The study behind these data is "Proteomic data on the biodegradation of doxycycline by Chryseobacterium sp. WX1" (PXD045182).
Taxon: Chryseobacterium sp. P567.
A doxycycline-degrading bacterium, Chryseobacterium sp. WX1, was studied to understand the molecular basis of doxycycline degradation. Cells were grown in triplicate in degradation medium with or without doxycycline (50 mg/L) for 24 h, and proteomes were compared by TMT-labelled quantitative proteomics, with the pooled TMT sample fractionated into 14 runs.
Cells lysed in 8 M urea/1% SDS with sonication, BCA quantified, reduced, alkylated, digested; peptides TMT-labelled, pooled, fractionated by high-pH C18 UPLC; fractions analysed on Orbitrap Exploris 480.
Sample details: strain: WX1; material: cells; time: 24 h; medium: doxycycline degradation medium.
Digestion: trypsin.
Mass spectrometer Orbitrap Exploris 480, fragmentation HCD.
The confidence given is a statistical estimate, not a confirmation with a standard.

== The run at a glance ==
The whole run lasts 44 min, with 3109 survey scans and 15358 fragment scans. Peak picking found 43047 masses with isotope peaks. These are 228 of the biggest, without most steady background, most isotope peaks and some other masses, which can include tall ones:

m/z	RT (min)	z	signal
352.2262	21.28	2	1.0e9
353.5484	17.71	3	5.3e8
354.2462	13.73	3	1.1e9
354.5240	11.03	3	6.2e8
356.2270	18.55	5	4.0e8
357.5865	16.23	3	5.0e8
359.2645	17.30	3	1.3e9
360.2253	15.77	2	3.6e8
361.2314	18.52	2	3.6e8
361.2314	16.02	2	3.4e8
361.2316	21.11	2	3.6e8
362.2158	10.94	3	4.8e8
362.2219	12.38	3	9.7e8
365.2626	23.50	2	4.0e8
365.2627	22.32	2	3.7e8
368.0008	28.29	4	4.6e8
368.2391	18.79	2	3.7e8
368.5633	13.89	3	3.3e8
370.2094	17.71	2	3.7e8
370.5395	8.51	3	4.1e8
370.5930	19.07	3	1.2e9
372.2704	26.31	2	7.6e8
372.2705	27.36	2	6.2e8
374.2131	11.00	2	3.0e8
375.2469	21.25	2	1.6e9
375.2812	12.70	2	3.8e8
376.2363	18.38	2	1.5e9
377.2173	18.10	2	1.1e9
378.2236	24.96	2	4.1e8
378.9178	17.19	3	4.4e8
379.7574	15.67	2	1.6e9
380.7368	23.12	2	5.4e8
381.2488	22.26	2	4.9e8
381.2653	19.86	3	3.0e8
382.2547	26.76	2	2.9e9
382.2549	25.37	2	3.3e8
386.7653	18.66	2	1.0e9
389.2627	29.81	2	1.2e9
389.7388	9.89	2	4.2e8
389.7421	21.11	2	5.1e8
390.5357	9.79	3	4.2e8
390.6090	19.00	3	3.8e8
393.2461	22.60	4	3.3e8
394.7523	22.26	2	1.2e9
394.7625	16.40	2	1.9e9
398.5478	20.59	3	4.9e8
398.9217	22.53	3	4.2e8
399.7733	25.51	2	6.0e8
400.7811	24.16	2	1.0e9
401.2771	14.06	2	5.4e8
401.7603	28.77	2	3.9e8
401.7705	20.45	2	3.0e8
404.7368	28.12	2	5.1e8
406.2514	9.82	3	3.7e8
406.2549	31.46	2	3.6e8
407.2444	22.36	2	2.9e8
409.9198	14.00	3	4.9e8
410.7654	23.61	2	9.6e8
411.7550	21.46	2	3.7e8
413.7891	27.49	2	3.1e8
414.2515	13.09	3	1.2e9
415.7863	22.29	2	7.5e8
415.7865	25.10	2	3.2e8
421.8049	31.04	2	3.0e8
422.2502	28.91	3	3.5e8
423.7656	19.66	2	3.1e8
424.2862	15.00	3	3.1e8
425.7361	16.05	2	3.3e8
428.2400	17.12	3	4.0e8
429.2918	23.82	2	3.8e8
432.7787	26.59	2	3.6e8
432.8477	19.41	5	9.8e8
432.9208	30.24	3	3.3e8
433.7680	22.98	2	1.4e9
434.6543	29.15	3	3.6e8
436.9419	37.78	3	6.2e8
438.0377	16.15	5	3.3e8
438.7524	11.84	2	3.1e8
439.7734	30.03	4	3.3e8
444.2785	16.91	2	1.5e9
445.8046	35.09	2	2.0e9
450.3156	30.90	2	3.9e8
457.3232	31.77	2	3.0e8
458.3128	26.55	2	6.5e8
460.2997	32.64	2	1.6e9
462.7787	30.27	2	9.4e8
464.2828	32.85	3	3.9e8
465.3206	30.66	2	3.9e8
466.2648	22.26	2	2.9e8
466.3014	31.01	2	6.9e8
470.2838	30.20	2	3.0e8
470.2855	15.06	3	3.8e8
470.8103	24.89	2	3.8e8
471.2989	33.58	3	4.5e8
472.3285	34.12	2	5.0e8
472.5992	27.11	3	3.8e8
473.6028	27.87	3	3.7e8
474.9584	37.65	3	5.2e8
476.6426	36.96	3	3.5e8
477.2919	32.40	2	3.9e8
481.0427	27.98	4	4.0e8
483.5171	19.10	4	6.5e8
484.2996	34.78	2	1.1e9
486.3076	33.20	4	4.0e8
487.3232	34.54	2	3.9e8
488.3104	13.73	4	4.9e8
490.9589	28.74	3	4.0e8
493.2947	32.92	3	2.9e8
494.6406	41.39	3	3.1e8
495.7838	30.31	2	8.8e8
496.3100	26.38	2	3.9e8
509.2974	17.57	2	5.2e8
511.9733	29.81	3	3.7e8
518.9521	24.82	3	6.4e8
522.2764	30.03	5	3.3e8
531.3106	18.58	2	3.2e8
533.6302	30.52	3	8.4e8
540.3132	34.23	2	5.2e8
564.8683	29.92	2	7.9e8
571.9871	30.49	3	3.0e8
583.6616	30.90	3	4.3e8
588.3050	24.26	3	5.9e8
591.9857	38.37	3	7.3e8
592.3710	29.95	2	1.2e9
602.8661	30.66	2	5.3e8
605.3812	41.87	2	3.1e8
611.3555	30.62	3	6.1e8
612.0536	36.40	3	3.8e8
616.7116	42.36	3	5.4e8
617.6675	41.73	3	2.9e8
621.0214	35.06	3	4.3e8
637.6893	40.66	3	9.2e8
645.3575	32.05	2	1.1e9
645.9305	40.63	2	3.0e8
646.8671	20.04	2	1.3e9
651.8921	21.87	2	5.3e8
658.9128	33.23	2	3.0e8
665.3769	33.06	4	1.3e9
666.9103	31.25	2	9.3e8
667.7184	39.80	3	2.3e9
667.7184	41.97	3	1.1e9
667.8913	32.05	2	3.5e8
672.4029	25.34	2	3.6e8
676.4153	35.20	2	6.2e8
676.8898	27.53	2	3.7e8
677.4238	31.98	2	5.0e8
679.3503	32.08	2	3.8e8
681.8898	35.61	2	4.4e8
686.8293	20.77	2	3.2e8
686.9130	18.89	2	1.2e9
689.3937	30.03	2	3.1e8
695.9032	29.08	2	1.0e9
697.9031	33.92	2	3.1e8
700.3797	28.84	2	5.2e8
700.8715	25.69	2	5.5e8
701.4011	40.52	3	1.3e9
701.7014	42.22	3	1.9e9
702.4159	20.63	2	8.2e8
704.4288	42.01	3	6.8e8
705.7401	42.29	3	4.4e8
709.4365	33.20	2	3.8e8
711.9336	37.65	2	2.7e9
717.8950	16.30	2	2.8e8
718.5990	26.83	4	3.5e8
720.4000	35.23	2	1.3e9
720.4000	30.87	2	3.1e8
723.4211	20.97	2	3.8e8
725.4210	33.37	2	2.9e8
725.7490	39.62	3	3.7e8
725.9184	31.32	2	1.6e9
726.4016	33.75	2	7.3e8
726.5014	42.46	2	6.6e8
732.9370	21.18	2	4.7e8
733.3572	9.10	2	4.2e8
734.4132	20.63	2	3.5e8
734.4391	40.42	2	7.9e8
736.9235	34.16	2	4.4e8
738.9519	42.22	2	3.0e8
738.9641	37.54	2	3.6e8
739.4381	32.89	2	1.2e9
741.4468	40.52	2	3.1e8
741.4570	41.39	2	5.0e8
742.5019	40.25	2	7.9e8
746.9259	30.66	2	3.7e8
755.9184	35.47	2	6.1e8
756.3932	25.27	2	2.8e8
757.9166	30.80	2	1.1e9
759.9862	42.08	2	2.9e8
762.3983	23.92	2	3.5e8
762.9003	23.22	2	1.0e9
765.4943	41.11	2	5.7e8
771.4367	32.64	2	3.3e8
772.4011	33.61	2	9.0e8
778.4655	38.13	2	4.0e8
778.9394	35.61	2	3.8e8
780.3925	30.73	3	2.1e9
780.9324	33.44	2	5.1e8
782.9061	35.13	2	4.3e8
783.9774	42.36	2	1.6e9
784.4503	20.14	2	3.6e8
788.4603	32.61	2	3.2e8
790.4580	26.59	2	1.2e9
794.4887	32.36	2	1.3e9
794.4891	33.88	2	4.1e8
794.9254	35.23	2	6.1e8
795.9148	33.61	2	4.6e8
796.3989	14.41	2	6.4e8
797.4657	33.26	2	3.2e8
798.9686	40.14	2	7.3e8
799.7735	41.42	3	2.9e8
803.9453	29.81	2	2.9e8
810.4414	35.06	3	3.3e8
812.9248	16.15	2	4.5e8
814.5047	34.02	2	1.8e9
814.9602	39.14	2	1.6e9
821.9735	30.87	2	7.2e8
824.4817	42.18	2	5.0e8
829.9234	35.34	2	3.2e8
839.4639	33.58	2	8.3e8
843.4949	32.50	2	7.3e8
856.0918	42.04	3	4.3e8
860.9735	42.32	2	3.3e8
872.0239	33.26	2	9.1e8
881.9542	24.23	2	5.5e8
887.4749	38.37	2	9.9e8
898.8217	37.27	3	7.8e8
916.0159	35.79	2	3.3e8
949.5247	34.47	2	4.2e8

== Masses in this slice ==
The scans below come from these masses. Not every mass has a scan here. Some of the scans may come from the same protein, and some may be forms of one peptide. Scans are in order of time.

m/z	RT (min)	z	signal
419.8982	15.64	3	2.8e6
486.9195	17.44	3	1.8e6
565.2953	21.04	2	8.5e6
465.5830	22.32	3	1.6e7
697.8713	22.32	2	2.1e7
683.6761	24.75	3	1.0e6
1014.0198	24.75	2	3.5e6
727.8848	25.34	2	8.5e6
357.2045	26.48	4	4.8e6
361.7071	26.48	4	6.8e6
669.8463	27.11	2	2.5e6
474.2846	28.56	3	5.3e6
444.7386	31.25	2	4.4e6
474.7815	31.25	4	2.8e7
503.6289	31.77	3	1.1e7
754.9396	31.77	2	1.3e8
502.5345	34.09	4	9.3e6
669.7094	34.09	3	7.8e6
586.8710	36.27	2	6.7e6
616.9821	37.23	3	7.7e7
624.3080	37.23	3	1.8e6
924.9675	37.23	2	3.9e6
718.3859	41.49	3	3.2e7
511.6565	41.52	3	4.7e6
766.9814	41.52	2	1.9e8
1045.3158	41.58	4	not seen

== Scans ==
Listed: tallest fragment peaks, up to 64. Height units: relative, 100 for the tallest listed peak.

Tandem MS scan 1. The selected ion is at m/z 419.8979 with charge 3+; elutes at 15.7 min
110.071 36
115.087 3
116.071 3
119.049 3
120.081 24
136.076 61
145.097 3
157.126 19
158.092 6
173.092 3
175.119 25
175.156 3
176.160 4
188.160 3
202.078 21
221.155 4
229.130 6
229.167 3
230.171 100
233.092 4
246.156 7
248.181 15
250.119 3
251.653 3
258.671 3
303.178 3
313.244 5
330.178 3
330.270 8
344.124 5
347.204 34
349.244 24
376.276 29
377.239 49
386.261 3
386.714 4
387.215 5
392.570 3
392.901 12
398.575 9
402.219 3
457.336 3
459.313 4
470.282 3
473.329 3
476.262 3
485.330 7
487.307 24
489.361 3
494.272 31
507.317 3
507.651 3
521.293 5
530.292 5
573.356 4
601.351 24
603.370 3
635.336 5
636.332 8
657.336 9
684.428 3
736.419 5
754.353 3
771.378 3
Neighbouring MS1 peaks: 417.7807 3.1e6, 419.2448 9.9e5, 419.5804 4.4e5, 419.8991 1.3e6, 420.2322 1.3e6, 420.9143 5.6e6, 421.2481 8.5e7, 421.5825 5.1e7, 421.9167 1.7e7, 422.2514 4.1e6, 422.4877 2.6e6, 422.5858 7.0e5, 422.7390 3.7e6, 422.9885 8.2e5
Plausible peptides:
#1 K[TMT6plex]ENYFTAR, 85%
#2 [TMT6plex]-KENYFTAR, 10%
From: DNA-binding response regulator (AOB46_08200, A0A0N0ZXA0, Chryseobacterium indologenes)
Assigned peaks (top candidate): 120.08: F immonium; 136.08: Y immonium; 158.09: y1-NH3; 175.12: y1; 229.13: y2-NH3; 230.17: intact tag; 246.16: y2; 330.18: y3-NH3; 330.27: a1; 347.20: y3; 459.31: a2; 470.28: b2-NH3; 476.26: y4-H2O; 487.31: b2; 494.27: y4; 573.36: a3; 601.35: b3; 657.34: y5; 754.35: y6-NH3; 771.38: y6

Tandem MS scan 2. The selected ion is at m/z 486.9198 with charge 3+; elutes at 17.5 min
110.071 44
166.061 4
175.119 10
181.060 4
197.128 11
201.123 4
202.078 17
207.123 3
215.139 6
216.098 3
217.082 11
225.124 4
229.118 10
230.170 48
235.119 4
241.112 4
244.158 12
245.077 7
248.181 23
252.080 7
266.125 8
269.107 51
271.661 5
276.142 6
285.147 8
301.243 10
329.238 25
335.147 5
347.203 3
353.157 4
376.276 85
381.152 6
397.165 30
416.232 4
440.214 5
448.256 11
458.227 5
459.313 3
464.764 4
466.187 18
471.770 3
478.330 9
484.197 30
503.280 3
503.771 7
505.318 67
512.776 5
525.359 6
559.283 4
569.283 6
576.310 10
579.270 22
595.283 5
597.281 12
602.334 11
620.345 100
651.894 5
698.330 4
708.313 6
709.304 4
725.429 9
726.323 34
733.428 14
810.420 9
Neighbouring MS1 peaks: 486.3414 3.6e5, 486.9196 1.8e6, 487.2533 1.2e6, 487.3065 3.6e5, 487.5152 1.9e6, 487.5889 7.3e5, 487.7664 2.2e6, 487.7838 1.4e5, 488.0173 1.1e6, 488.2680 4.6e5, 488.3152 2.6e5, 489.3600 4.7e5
Plausible peptides:
#1 MHQSIEIDEK[TMT6plex], 99%
From: Transcriptional regulator (EU348_22135, A0A411DTI5, Chryseobacterium indologenes)
Assigned peaks: 110.07: H immonium; 201.12: int. SI; 216.10: int. QS; 217.08: int. DE-CO; 229.12: int. ID; 230.17: intact tag; 241.11: a2; 244.16: y2-H2O^2; 245.08: int. DE; 266.13: int. HQ; 269.11: b2; 335.15: int. HQS-H2O; 353.16: int. HQS; 376.28: y1; 397.17: b3; 458.23: int. QSIE; 466.19: b4-H2O; 484.20: b4; 505.32: y2; 569.28: a5; 579.27: b5-H2O; 597.28: b5; 602.33: y3-H2O; 620.35: y3; 698.33: a6; 708.31: b6-H2O; 709.30: b6-NH3; 726.32: b6; 733.43: y4

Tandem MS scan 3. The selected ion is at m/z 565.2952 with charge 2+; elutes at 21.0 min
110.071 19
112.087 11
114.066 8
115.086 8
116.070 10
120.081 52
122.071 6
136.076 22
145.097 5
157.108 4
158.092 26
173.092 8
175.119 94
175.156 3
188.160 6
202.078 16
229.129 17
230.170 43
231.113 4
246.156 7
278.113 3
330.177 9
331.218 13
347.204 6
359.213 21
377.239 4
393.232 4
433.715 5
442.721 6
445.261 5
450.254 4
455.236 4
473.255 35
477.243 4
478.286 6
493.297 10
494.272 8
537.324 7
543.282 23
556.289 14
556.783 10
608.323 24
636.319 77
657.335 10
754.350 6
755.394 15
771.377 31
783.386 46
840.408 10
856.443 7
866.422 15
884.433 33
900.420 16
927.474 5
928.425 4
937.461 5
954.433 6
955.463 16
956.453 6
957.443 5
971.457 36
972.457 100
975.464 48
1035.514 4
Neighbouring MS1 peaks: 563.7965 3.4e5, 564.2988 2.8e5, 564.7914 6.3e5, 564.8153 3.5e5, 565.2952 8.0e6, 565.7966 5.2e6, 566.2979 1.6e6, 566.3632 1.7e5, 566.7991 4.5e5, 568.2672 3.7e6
Relative to scan 1, the neutral mass is about 128.10 Da lighter. Recurring here: that scan's y1, y2, y3, y4, y5 and y6. Moved by the same mass: scan 1's b2 to 359.21 (b1 here), b3 to 473.26 (b2 here).
Plausible peptides:
#1 [TMT6plex]-ENYFTAR, 99%
From: DNA-binding response regulator (AOB46_08200, A0A0N0ZXA0, Chryseobacterium indologenes)
Assigned peaks: 112.09: R-NH3 immonium; 120.08: F immonium; 136.08: Y immonium; 145.10: int. TA-CO; 157.11: y1-H2O; 158.09: y1-NH3; 173.09: int. TA; 175.12: y1; 229.13: y2-NH3; 230.17: intact tag; 246.16: y2; 278.11: int. NY; 330.18: y3-NH3; 331.22: a1; 347.20: y3; 359.21: b1; 445.26: a2; 473.26: b2; 477.24: y4-NH3; 494.27: y4; 556.29: precursor-H2O^2; 556.78: precursor-NH3^2; 608.32: a3; 636.32: b3; 657.34: y5; 754.35: y6-NH3; 755.39: a4; 771.38: y6; 783.39: b4; 856.44: a5; 866.42: b5-H2O; 884.43: b5; 927.47: a6; 937.46: b6-H2O; 955.46: b6

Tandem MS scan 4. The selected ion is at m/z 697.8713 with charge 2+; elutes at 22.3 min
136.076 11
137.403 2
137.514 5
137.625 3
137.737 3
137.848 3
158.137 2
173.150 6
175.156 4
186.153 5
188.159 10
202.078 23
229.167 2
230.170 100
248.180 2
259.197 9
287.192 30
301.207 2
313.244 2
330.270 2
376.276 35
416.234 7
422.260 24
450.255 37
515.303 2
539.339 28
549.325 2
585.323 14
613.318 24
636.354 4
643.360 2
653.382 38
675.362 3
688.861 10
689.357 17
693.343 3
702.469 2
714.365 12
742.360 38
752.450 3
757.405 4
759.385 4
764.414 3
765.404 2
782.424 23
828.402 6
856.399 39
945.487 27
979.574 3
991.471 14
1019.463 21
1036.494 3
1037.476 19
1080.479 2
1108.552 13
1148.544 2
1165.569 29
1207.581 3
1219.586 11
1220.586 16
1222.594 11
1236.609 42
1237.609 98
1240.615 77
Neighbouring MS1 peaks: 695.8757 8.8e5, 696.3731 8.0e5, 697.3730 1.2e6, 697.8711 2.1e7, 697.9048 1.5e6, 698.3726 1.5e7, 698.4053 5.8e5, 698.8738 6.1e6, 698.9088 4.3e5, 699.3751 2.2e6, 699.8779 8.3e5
Plausible peptides:
#1 [TMT6plex]-GYYENYK[TMT6plex], 99%
From: TonB-dependent receptor (EU348_13120, A0A411DNY0, Chryseobacterium indologenes)
Assigned peaks: 136.08: Y immonium; 230.17: intact tag; 259.20: a1; 287.19: b1; 376.28: y1; 422.26: a2; 450.26: b2; 539.34: y2; 585.32: a3; 613.32: b3; 636.35: y3-NH3; 653.38: y3; 688.86: precursor-H2O^2; 689.36: precursor-NH3^2; 714.37: a4; 742.36: b4; 764.41: y4-H2O; 765.40: y4-NH3; 782.42: y4; 856.40: b5; 945.49: y5; 991.47: a6; 1019.46: b6; 1108.55: y6

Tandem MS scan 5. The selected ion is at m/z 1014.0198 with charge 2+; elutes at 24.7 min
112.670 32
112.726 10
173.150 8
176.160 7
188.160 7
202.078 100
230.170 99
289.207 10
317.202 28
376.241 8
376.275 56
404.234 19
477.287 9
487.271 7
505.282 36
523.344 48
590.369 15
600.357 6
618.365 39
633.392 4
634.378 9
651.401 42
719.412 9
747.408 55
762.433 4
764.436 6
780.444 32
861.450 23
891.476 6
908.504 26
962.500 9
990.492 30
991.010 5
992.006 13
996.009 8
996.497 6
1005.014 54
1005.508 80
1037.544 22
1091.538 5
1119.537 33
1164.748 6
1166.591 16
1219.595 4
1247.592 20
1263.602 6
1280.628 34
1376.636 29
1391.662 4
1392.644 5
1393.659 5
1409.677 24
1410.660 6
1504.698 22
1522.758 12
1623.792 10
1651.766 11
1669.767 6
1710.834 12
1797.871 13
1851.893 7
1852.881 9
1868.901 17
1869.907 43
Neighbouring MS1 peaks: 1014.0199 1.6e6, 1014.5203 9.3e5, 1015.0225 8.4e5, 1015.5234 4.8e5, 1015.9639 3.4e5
Plausible peptides:
#1 [TMT6plex]-SSTLENEEQEQFK[TMT6plex], 99%
From: DNA-binding response regulator (AOB46_08200, A0A0N0ZXA0, Chryseobacterium indologenes)
Assigned peaks: 230.17: intact tag; 289.21: a1; 317.20: b1; 376.24: a2; 376.28: y1; 404.23: b2; 477.29: a3; 487.27: b3-H2O; 505.28: b3; 523.34: y2; 590.37: a4; 600.36: b4-H2O; 618.37: b4; 633.39: y3-H2O; 634.38: y3-NH3; 651.40: y3; 719.41: a5; 747.41: b5; 762.43: y4-H2O; 780.44: y4; 861.45: b6; 891.48: y5-NH3; 908.50: y5; 962.50: a7; 990.49: b7; 1005.01: precursor-H2O^2; 1005.51: precursor-NH3^2; 1037.54: y6; 1091.54: a8; 1119.54: b8; 1166.59: y7; 1219.60: a9; 1247.59: b9; 1263.60: y8-NH3; 1280.63: y8; 1376.64: b10; 1391.66: y9-H2O; 1392.64: y9-NH3; 1393.66: y9-NH3 13C; 1409.68: y9; 1504.70: b11; 1522.76: y10; 1623.79: y11; 1651.77: b12; 1710.83: y12

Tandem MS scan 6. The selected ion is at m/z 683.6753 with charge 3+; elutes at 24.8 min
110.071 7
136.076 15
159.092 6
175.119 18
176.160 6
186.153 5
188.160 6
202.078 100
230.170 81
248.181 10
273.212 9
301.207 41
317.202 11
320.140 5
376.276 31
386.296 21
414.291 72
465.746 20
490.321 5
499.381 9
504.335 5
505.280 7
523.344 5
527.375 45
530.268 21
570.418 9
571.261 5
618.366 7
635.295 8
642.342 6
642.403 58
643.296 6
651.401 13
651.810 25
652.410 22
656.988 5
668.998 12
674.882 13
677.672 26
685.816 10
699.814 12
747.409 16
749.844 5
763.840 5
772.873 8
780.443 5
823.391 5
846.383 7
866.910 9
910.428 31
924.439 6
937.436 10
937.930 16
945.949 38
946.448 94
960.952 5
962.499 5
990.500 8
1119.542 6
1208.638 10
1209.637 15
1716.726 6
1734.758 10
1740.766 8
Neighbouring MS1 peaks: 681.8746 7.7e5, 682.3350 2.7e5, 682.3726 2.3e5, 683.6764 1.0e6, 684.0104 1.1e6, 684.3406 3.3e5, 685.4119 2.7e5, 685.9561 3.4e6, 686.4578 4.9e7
Plausible peptides: no confident match

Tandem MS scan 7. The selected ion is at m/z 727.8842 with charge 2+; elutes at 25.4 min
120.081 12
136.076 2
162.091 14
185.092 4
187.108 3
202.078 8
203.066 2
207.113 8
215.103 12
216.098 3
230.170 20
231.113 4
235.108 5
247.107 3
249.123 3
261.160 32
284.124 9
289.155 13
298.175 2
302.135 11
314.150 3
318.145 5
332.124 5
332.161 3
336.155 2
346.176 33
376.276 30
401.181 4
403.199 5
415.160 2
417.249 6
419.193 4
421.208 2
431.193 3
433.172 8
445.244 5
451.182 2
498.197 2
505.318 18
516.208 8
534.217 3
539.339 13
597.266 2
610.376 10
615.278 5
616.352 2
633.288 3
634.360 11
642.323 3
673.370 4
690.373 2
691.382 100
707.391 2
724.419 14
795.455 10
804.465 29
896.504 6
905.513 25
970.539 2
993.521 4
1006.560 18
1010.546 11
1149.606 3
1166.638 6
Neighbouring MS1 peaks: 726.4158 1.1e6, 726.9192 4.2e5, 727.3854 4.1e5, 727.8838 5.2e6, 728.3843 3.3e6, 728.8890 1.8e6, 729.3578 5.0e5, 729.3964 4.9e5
Plausible peptides:
#1 VDSFTTIGEEK[TMT6plex], 99%
From: 3-deoxy-8-phosphooctulonate synthase (AOB46_11490, A0A0N0ZXP3, Chryseobacterium indologenes)
Assigned peaks: 120.08: F immonium; 187.11: a2; 203.07: int. DS; 207.11: int. SF-CO; 215.10: b2; 230.17: intact tag; 231.11: int. FT-H2O; 235.11: int. SF; 249.12: int. FT; 284.12: b3-H2O; 302.14: b3; 318.15: int. SFT-H2O; 336.16: int. SFT; 376.28: y1; 431.19: b4-H2O; 451.18: int. DSFT; 505.32: y2; 616.35: y3-H2O; 633.29: b6-H2O; 634.36: y3; 673.37: y4-H2O; 691.38: y4; 804.47: y5; 905.51: y6; 1006.56: y7

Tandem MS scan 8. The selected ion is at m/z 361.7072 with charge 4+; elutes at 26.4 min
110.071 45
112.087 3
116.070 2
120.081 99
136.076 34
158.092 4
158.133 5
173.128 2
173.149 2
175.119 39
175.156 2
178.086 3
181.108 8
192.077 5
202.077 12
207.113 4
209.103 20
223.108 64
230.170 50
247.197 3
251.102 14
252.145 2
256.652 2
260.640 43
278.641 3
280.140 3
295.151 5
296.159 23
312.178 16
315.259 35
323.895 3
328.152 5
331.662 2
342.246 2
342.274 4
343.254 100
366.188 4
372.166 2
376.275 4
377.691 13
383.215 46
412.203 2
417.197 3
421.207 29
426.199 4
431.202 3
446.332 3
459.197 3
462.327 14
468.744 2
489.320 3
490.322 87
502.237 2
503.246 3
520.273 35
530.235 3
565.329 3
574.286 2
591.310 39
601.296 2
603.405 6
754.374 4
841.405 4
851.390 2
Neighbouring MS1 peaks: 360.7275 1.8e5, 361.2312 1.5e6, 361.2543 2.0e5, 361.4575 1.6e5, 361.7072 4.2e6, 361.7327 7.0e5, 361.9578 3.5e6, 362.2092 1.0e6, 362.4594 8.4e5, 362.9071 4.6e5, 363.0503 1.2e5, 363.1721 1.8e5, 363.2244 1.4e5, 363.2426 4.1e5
Plausible peptides:
#1 [TMT6plex]-IFLSYAHAHR, 99%
From: TonB-dependent receptor (EU348_13120, A0A411DNY0, Chryseobacterium indologenes)
Assigned peaks: 110.07: H immonium; 112.09: R-NH3 immonium; 120.08: F immonium; 136.08: Y immonium; 158.09: y1-NH3; 175.12: y1; 181.11: int. AH-CO; 209.10: int. AH; 223.11: int. SY-CO; 230.17: intact tag; 251.10: int. SY; 260.64: y4^2; 280.14: int. AHA; 295.15: y2-NH3; 296.16: y5^2; 312.18: y2; 315.26: a1; 343.25: b1; 366.19: y3-NH3; 372.17: int. YAH; 377.69: y6^2; 383.22: y3; 412.20: y7-H2O^2; 417.20: int. AHAH; 421.21: y7^2; 459.20: int. SYAH; 462.33: a2; 468.74: y8-H2O^2; 490.32: b2; 503.25: y4-NH3; 520.27: y4; 574.29: y5-NH3; 591.31: y5; 603.41: b3; 754.37: y6; 841.41: y7

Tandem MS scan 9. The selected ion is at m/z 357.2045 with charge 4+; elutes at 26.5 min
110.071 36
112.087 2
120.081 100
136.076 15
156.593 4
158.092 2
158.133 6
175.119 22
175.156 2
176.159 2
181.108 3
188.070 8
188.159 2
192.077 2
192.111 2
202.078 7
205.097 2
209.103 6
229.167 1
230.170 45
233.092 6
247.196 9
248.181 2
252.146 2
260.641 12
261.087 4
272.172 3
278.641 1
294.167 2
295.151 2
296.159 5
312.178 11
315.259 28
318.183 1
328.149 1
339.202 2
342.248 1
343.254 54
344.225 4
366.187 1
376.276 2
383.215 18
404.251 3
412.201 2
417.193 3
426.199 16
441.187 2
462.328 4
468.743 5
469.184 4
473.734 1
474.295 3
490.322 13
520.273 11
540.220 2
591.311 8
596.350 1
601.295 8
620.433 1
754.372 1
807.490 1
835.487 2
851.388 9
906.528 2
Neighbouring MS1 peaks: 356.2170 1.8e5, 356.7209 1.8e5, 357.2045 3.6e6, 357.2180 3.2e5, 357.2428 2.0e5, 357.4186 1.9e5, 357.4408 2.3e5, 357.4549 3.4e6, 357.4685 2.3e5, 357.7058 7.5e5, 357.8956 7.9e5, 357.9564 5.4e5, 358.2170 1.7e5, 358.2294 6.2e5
Relative to scan 8, this peptide measures about 18.01 Da lighter. Shared peaks include scan 8's y1, y2, y3, y4, y4^2, y5, y5^2 and y6. Moved by the same mass, divided by the ion's charge: that scan's y7^2 to 412.20.
Plausible peptides:
#1 [TMT6plex]-IFLS[Dehydrated]YAHAHR, 90%
From: TonB-dependent receptor (EU348_13120, A0A411DNY0, Chryseobacterium indologenes)
Assigned peaks: 110.07: H immonium; 112.09: R-NH3 immonium; 120.08: F immonium; 136.08: Y immonium; 156.59: y2^2; 158.09: y1-NH3; 175.12: y1; 181.11: int. AH-CO; 192.11: y3^2; 205.10: int. S[Dehydrated]Y-CO; 209.10: int. AH; 230.17: intact tag; 233.09: int. S[Dehydrated]Y; 260.64: y4^2; 294.17: y2-H2O; 295.15: y2-NH3; 296.16: y5^2; 312.18: y2; 315.26: a1; 343.25: b1; 366.19: y3-NH3; 383.22: y3; 412.20: y7^2; 441.19: int. S[Dehydrated]YAH; 462.33: a2; 468.74: y8^2; 490.32: b2; 520.27: y4; 591.31: y5; 754.37: y6; 835.49: b5; 906.53: b6

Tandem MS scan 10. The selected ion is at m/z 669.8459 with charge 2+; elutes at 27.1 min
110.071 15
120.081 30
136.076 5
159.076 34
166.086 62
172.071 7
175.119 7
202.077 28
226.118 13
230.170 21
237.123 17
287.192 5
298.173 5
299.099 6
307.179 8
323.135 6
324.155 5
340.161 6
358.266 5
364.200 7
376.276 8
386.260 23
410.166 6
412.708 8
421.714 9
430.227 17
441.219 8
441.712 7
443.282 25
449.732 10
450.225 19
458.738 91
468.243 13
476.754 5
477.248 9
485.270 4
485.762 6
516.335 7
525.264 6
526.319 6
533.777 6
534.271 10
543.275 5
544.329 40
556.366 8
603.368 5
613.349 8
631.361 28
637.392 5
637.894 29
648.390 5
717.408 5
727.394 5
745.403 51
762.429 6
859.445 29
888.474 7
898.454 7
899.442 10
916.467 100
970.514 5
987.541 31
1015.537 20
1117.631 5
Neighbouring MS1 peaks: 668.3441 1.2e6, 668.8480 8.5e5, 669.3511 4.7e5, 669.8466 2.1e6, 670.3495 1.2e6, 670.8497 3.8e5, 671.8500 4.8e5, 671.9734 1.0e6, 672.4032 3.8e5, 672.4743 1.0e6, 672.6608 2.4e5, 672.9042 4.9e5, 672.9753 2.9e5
Plausible peptides:
#1 [TMT6plex]-GVGTSNNGVSAF, 99%
From: TonB-dependent receptor (EU348_13120, A0A411DNY0, Chryseobacterium indologenes)
Assigned peaks: 120.08: F immonium; 159.08: int. GT; 166.09: y1; 172.07: int. NG; 230.17: intact tag; 237.12: y2; 287.19: b1; 324.16: y3; 358.27: a2; 386.26: b2; 443.28: b3; 516.34: a4; 526.32: b4-H2O; 544.33: b4; 603.37: a5; 613.35: b5-H2O; 631.36: b5; 717.41: a6; 727.39: b6-H2O; 745.40: b6; 859.45: b7; 888.47: a8; 898.45: b8-H2O; 899.44: b8-NH3; 916.47: b8; 987.54: a9; 1015.54: b9

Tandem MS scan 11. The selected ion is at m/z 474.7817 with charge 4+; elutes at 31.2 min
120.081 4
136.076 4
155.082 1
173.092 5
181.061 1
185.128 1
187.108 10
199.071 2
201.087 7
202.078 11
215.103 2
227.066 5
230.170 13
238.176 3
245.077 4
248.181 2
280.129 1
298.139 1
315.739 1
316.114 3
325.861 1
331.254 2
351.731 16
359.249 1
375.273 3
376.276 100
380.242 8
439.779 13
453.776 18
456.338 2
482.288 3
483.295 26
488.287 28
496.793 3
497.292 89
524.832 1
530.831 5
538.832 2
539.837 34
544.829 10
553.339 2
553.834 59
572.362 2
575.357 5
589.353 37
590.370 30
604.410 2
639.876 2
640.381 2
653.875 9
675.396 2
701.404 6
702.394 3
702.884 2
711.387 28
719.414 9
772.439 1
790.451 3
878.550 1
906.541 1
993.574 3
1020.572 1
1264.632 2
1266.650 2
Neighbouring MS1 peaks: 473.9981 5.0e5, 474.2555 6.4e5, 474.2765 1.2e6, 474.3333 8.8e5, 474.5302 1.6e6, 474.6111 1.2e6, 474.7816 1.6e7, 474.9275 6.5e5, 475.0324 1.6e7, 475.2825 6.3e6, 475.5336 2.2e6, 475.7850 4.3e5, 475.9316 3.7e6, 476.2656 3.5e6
Plausible peptides:
#1 [TMT6plex]-K[TMT6plex]DGFSLAEDVK[TMT6plex], 99%
From: DNA-binding response regulator (AOB46_08200, A0A0N0ZXA0, Chryseobacterium indologenes)
Assigned peaks: 120.08: F immonium; 173.09: int. AE-CO; 185.13: int. LA; 187.11: int. DV-CO; 201.09: int. AE; 215.10: int. DV; 227.07: int. ED-H2O; 230.17: intact tag; 238.18: y2^2; 245.08: int. ED; 316.11: int. AED; 351.73: b2^2; 359.25: y1-NH3; 376.28: y1; 380.24: b3^2; 453.78: b4^2; 488.29: b5-H2O^2; 497.29: b5^2; 544.83: b6-H2O^2; 553.83: b6^2; 572.36: y3-H2O; 589.35: b7^2; 590.37: y3; 653.88: b8^2; 701.40: y4-H2O; 702.39: y4-NH3; 711.39: b9^2; 719.41: y4; 772.44: y5-H2O; 790.45: y5; 878.55: a4; 906.54: b4; 993.57: b5

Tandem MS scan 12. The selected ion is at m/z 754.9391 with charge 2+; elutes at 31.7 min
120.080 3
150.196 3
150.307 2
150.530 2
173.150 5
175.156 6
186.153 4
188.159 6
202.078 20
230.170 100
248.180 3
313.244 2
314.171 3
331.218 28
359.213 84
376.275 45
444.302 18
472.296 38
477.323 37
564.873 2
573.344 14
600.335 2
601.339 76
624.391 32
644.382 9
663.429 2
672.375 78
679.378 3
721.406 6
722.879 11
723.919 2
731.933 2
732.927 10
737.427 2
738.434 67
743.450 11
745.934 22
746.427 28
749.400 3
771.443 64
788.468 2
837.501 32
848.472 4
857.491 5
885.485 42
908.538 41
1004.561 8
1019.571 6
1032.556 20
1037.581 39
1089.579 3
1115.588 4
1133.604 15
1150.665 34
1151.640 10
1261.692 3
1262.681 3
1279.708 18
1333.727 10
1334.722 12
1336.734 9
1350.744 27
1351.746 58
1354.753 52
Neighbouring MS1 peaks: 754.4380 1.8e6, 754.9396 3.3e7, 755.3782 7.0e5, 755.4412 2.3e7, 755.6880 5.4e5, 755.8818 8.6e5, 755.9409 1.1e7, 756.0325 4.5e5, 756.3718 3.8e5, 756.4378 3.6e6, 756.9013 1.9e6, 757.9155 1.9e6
Plausible peptides:
#1 [TMT6plex]-EIEAVNFTK[TMT6plex], 99%
From: TonB-dependent receptor (EU348_13120, A0A411DNY0, Chryseobacterium indologenes)
Assigned peaks: 120.08: F immonium; 230.17: intact tag; 314.17: int. IEA; 331.22: a1; 359.21: b1; 376.28: y1; 444.30: a2; 472.30: b2; 477.32: y2; 573.34: a3; 601.34: b3; 624.39: y3; 644.38: a4; 672.38: b4; 721.41: y4-NH3; 738.43: y4; 743.45: a5; 745.93: precursor-H2O^2; 746.43: precursor-NH3^2; 771.44: b5; 837.50: y5; 857.49: a6; 885.49: b6; 908.54: y6; 1004.56: a7; 1019.57: y7-H2O; 1032.56: b7; 1037.58: y7; 1115.59: b8-H2O; 1133.60: b8; 1150.67: y8

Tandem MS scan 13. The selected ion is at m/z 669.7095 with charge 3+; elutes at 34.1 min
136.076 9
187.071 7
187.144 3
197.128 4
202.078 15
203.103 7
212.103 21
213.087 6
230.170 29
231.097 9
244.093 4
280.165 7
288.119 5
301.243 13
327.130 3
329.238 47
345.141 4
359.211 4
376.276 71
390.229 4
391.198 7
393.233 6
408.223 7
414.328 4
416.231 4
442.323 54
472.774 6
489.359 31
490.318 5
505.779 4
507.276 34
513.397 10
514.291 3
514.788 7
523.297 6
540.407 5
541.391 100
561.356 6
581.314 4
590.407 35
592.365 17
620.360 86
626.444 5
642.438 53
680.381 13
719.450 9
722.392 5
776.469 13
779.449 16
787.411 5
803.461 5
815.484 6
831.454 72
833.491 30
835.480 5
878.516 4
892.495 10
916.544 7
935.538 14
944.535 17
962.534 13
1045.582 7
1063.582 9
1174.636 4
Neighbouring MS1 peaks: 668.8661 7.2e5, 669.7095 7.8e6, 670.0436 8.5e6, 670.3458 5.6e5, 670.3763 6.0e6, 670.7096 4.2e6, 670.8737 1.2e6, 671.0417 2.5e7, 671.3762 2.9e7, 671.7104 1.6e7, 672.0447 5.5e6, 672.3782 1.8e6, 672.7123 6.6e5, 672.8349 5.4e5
Plausible peptides:
#1 [TMT6plex]-YNLPNITEGGQ[Deamidated]TIK[TMT6plex], 99%
From: TonB-dependent receptor (EU348_13120, A0A411DNY0, Chryseobacterium indologenes)
Assigned peaks: 136.08: Y immonium; 187.07: int. EG; 203.10: int. TE-CO; 212.10: int. PN; 213.09: int. TE-H2O; 230.17: intact tag; 231.10: int. TE; 244.09: int. EGG; 288.12: int. TEG; 345.14: int. TEGG; 376.28: y1; 393.23: b1; 489.36: y2; 507.28: b2; 590.41: y3; 592.37: a3; 620.36: b3; 719.45: y4; 776.47: y5; 803.46: a5; 815.48: y6-H2O; 831.45: b5; 833.49: y6; 916.54: a6; 944.54: b6; 962.53: y7; 1045.58: b7; 1063.58: y8; 1174.64: b8

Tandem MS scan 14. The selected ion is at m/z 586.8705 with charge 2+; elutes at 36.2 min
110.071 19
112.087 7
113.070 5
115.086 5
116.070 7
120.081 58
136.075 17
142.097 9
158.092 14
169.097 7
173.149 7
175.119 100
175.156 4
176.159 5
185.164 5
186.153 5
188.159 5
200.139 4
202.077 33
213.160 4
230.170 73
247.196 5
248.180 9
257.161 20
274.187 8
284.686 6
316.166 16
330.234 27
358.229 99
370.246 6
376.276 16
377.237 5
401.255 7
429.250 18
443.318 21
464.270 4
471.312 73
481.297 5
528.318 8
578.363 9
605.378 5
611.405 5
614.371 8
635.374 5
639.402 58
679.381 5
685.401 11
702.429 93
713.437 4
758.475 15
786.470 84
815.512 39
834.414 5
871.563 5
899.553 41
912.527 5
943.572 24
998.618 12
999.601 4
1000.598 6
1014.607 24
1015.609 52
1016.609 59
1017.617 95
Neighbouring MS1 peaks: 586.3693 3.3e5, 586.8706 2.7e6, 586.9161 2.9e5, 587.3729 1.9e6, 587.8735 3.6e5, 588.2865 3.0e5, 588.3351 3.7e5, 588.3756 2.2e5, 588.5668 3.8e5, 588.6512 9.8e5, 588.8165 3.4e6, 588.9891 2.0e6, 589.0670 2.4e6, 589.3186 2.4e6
Plausible peptides:
#1 [TMT6plex]-QIPAFLVR, 99%
From: 3-deoxy-8-phosphooctulonate synthase (AOB46_11490, A0A0N0ZXP3, Chryseobacterium indologenes)
Assigned peaks: 112.09: R-NH3 immonium; 120.08: F immonium; 158.09: y1-NH3; 169.10: int. PA; 175.12: y1; 185.16: int. LV-CO; 213.16: int. LV; 230.17: intact tag; 257.16: y2-NH3; 274.19: y2; 316.17: int. PAF; 330.23: a1; 358.23: b1; 370.25: y3-NH3; 429.25: int. IPAF; 443.32: a2; 471.31: b2; 528.32: int. PAFLV; 578.36: precursor-NH3^2; 605.38: y5; 611.41: a4; 639.40: b4; 685.40: y6-NH3; 702.43: y6; 758.48: a5; 786.47: b5; 815.51: y7; 871.56: a6; 899.55: b6; 998.62: b7

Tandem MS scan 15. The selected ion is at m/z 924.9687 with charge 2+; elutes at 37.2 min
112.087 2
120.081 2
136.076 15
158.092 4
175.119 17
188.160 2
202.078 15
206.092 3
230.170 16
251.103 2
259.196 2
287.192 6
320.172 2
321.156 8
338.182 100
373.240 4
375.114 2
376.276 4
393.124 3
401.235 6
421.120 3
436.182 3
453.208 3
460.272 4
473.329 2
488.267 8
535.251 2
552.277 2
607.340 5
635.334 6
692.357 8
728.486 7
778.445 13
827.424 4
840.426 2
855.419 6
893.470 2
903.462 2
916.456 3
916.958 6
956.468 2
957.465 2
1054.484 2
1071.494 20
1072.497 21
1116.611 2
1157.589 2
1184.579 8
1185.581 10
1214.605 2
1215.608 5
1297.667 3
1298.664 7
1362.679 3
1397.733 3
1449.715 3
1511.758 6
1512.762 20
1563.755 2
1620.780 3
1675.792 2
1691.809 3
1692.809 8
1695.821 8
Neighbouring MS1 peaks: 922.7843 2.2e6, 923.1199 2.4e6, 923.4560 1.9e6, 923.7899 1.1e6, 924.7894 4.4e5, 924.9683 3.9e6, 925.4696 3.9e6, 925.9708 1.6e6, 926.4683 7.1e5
Plausible peptides:
#1 [TMT6plex]-GNSFGYTDLIVDYR, 99%
From: 3-deoxy-8-phosphooctulonate synthase (AOB46_11490, A0A0N0ZXP3, Chryseobacterium indologenes)
Assigned peaks: 112.09: R-NH3 immonium; 120.08: F immonium; 136.08: Y immonium; 158.09: y1-NH3; 175.12: y1; 230.17: intact tag; 259.20: a1; 287.19: b1; 320.17: y2-H2O; 321.16: y2-NH3; 338.18: y2; 373.24: a2; 401.24: b2; 436.18: y3-NH3; 453.21: y3; 460.27: a3; 488.27: b3; 535.25: y4-NH3; 552.28: y4; 607.34: a4; 635.33: b4; 692.36: b5; 778.45: y6; 827.42: a6; 855.42: b6; 893.47: y7; 916.46: precursor-NH3^2; 916.96: precursor-NH3^2 13C; 956.47: b7; 957.47: b7 13C; 1071.49: b8; 1072.50: b8 13C; 1157.59: y9; 1184.58: b9; 1185.58: b9 13C; 1214.61: y10; 1297.67: b10; 1511.76: b12

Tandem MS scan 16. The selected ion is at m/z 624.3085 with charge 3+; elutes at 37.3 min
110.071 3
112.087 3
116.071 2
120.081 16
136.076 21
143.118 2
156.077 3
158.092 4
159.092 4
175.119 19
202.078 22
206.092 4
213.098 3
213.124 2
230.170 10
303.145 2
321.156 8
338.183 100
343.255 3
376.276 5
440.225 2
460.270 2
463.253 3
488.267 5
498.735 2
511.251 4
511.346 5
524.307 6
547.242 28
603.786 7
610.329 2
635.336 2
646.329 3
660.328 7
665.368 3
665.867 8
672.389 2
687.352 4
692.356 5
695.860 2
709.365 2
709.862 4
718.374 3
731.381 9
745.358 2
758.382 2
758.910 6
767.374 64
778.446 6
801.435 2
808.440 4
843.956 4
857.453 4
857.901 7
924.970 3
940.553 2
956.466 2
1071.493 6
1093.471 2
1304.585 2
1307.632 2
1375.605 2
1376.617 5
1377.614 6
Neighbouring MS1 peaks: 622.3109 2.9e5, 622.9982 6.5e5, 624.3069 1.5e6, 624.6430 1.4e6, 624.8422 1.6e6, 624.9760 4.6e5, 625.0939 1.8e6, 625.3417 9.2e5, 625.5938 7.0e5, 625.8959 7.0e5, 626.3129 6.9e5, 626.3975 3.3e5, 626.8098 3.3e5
Compared with scan 15, the neutral mass is about 21.98 Da heavier. Shared peaks include scan 15's b3, b4, b5, b7, y1, y2 and y6. Shifted by that mass: scan 15's b8 to 1093.47.
Plausible peptides:
#1 [TMT6plex]-GNSFGYTDLIVDYR plus a sodium ion in place of a proton (+21.982 Da), site not determined, 90%
From: 3-deoxy-8-phosphooctulonate synthase (AOB46_11490, A0A0N0ZXP3, Chryseobacterium indologenes)
Assigned peaks: 112.09: R-NH3 immonium; 120.08: F immonium; 136.08: Y immonium; 158.09: y1-NH3; 175.12: y1; 230.17: intact tag; 321.16: y2-NH3; 338.18: y2; 460.27: a3; 463.25: int. D[Cation:Na]LIV; 488.27: b3; 635.34: b4; 665.37: y5; 692.36: b5; 778.45: y6; 956.47: b7; 1093.47: b8

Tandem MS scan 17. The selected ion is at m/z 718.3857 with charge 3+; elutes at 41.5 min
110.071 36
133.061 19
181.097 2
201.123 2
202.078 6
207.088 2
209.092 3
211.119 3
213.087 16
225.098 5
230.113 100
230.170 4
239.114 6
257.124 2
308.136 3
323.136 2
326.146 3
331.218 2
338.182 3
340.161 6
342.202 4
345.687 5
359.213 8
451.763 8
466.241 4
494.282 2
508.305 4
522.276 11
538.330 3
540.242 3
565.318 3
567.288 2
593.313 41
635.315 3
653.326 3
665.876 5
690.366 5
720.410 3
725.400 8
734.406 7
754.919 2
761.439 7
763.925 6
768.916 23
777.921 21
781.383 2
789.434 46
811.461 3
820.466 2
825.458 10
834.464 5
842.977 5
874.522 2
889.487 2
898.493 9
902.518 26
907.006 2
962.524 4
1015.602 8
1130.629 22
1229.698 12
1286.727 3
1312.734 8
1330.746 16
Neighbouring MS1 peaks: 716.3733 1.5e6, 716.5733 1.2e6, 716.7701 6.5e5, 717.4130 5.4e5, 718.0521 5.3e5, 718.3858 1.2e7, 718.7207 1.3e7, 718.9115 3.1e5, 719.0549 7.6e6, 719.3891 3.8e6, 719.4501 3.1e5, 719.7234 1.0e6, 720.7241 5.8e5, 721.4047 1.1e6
Plausible peptides:
#1 [TMT6plex]-EYAPVILDVTHSLQQPN, 99%
From: 3-deoxy-8-phosphooctulonate synthase (AOB46_11490, A0A0N0ZXP3, Chryseobacterium indologenes)
Assigned peaks: 110.07: H immonium; 133.06: y1; 201.12: int. VT; 207.09: int. HS-H2O; 211.12: int. TH-CO; 213.09: y2-NH3; 225.10: int. HS; 230.11: y2; 230.17: intact tag; 239.11: int. TH; 257.12: int. QQ; 308.14: int. THS-H2O; 326.15: int. THS; 331.22: a1; 338.18: int. VTH; 340.16: y3-H2O; 342.20: int. ILD; 359.21: b1; 466.24: int. HSLQ; 494.28: a2; 522.28: b2; 565.32: a3; 593.31: b3; 690.37: b4; 725.40: b11-H2O^2; 734.41: b11^2; 761.44: a5; 768.92: b12-H2O^2; 777.92: b12^2; 789.43: b5; 825.46: b13-H2O^2; 834.46: b13^2; 874.52: a6; 889.49: b14-H2O^2; 898.49: b14^2; 902.52: b6; 962.52: b15^2; 1015.60: b7; 1130.63: b8; 1229.70: b9; 1312.73: b10-H2O; 1330.75: b10

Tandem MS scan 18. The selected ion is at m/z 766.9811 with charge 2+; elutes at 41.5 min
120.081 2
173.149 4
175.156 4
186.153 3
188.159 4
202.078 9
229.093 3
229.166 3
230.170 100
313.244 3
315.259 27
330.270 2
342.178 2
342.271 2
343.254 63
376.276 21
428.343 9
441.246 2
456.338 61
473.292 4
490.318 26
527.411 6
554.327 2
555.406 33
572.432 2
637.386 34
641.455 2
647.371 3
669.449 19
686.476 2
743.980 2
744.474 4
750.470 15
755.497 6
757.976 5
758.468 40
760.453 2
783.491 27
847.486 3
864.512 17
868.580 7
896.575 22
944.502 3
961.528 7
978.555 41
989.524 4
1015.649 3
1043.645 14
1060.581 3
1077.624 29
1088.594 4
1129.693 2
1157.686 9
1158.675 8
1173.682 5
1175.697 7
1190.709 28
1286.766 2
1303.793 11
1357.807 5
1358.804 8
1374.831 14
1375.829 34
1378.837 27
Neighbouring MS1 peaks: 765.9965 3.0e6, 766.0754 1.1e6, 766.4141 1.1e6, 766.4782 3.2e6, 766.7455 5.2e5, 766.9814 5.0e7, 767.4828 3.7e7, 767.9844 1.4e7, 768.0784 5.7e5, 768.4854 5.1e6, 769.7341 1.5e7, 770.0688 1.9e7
Plausible peptides:
#1 [TMT6plex]-LLVNNLFNK[TMT6plex], 99%
From: TonB-dependent receptor (EU348_13120, A0A411DNY0, Chryseobacterium indologenes)
Assigned peaks: 120.08: F immonium; 229.09: int. NN; 230.17: intact tag; 315.26: a1; 342.18: int. NNL; 343.25: b1; 376.28: y1; 428.34: a2; 441.25: int. LVNN; 456.34: b2; 473.29: y2-NH3; 490.32: y2; 527.41: a3; 555.41: b3; 637.39: y3; 641.46: a4; 669.45: b4; 750.47: y4; 755.50: a5; 757.98: precursor-H2O^2; 758.47: precursor-NH3^2; 783.49: b5; 847.49: y5-NH3; 864.51: y5; 868.58: a6; 896.58: b6; 961.53: y6-NH3; 978.56: y6; 1015.65: a7; 1043.65: b7; 1077.62: y7; 1129.69: a8; 1157.69: b8; 1173.68: y8-NH3; 1190.71: y8

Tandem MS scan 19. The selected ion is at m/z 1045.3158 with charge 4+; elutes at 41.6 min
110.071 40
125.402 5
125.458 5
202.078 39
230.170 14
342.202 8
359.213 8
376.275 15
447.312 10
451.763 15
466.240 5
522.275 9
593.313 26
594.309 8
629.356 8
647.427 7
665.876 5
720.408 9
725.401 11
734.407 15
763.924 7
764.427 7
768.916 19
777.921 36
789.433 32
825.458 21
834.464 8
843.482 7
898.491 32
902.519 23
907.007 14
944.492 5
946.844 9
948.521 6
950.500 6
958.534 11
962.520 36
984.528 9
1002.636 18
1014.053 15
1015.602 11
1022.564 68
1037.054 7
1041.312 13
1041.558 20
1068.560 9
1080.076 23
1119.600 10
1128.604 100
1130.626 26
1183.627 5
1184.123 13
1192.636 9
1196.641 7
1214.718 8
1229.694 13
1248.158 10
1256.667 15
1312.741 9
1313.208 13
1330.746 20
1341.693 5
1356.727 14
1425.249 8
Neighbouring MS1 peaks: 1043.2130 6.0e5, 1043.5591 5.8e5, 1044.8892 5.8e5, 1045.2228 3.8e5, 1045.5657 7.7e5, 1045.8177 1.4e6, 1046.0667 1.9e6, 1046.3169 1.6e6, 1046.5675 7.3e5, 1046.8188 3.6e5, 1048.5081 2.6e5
Relative to scan 17, this peptide measures about 2025.10 Da heavier. Shared peaks include that scan's b8, b9, b10, b11^2, b12^2, b13^2, b14^2 and b15^2.
Plausible peptides:
#1 [TMT6plex]-EYAPVILDVTHSLQQPNQSSGVTGGRPDLIETVAK[TMT6plex], 99%
From: 3-deoxy-8-phosphooctulonate synthase (AOB46_11490, A0A0N0ZXP3, Chryseobacterium indologenes)
Assigned peaks: 110.07: H immonium; 230.17: intact tag; 342.20: int. ILD; 359.21: b1; 376.28: y1; 447.31: y2; 466.24: int. HSLQ; 522.28: b2; 593.31: b3; 647.43: y4; 725.40: b11-H2O^2; 734.41: b11^2; 768.92: b12-H2O^2; 777.92: b12^2; 789.43: b5; 825.46: b13-H2O^2; 834.46: b13^2; 898.49: b14^2; 902.52: b6; 958.53: y17^2; 962.52: b15^2; 1002.64: y7; 1014.05: y18-NH3^2; 1015.60: b7; 1022.56: y18^2; 1119.60: y20-NH3^2; 1130.63: b8; 1183.63: y21-NH3^2; 1184.12: y21-NH3^2 13C; 1214.72: y9; 1229.69: b9; 1312.74: b10-H2O; 1330.75: b10

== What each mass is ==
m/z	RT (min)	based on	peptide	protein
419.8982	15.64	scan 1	K[TMT6plex]ENYFTAR (site uncertain)	DNA-binding response regulator (A0A0N0ZXA0)
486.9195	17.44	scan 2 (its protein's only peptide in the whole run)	MHQSIEIDEK[TMT6plex]	Transcriptional regulator (A0A411DTI5) (rests on one peptide)
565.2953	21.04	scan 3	[TMT6plex]-ENYFTAR	DNA-binding response regulator (A0A0N0ZXA0)
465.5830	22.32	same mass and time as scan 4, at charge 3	[TMT6plex]-GYYENYK[TMT6plex]	TonB-dependent receptor (A0A411DNY0)
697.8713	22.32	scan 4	[TMT6plex]-GYYENYK[TMT6plex]	TonB-dependent receptor (A0A411DNY0)
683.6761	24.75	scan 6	unknown	-
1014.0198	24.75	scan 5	[TMT6plex]-SSTLENEEQEQFK[TMT6plex]	DNA-binding response regulator (A0A0N0ZXA0)
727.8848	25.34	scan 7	VDSFTTIGEEK[TMT6plex]	3-deoxy-8-phosphooctulonate synthase (A0A0N0ZXP3)
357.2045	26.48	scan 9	[TMT6plex]-IFLS[Dehydrated]YAHAHR	TonB-dependent receptor (A0A411DNY0)
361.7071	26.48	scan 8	[TMT6plex]-IFLSYAHAHR	TonB-dependent receptor (A0A411DNY0)
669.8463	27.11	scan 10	[TMT6plex]-GVGTSNNGVSAF	TonB-dependent receptor (A0A411DNY0)
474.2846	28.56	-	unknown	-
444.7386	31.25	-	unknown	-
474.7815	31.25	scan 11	[TMT6plex]-K[TMT6plex]DGFSLAEDVK[TMT6plex]	DNA-binding response regulator (A0A0N0ZXA0)
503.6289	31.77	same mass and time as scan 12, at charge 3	[TMT6plex]-EIEAVNFTK[TMT6plex]	TonB-dependent receptor (A0A411DNY0)
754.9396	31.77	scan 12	[TMT6plex]-EIEAVNFTK[TMT6plex]	TonB-dependent receptor (A0A411DNY0)
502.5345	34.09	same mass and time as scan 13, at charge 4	[TMT6plex]-YNLPNITEGGQ[Deamidated]TIK[TMT6plex]	TonB-dependent receptor (A0A411DNY0)
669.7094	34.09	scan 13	[TMT6plex]-YNLPNITEGGQ[Deamidated]TIK[TMT6plex]	TonB-dependent receptor (A0A411DNY0)
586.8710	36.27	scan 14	[TMT6plex]-QIPAFLVR	3-deoxy-8-phosphooctulonate synthase (A0A0N0ZXP3)
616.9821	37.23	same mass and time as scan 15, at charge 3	[TMT6plex]-GNSFGYTDLIVDYR	3-deoxy-8-phosphooctulonate synthase (A0A0N0ZXP3)
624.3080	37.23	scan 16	[TMT6plex]-GNSFGYTDLIVDYR plus a sodium ion in place of a proton (+21.982 Da), site not determined	3-deoxy-8-phosphooctulonate synthase (A0A0N0ZXP3)
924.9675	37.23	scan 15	[TMT6plex]-GNSFGYTDLIVDYR	3-deoxy-8-phosphooctulonate synthase (A0A0N0ZXP3)
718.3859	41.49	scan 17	[TMT6plex]-EYAPVILDVTHSLQQPN	3-deoxy-8-phosphooctulonate synthase (A0A0N0ZXP3)
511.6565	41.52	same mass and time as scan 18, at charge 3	[TMT6plex]-LLVNNLFNK[TMT6plex]	TonB-dependent receptor (A0A411DNY0)
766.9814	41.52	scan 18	[TMT6plex]-LLVNNLFNK[TMT6plex]	TonB-dependent receptor (A0A411DNY0)
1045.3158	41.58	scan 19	[TMT6plex]-EYAPVILDVTHSLQQPNQSSGVTGGRPDLIETVAK[TMT6plex]	3-deoxy-8-phosphooctulonate synthase (A0A0N0ZXP3)

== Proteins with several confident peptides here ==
- Scans 1, 3, 5 and 11: 4 peptides of DNA-binding response regulator (AOB46_08200, A0A0N0ZXA0, Chryseobacterium indologenes). These scans cover residues 59-69, 121-133 and 186-193 of its 228 residues.
- Scans 4, 8, 9, 10, 12, 13 and 18: 6 peptides of TonB-dependent receptor (EU348_13120, A0A411DNY0, Chryseobacterium indologenes). These scans cover residues 29-37, 133-144, 311-317, 325-338, 471-480 and 665-673 of its 705 residues.
- Scans 7, 14, 15, 16, 17 and 19: 5 peptides of 3-deoxy-8-phosphooctulonate synthase (AOB46_11490, A0A0N0ZXP3, Chryseobacterium indologenes). These scans cover residues 63-73, 110-117, 166-179 and 186-220 of its 269 residues.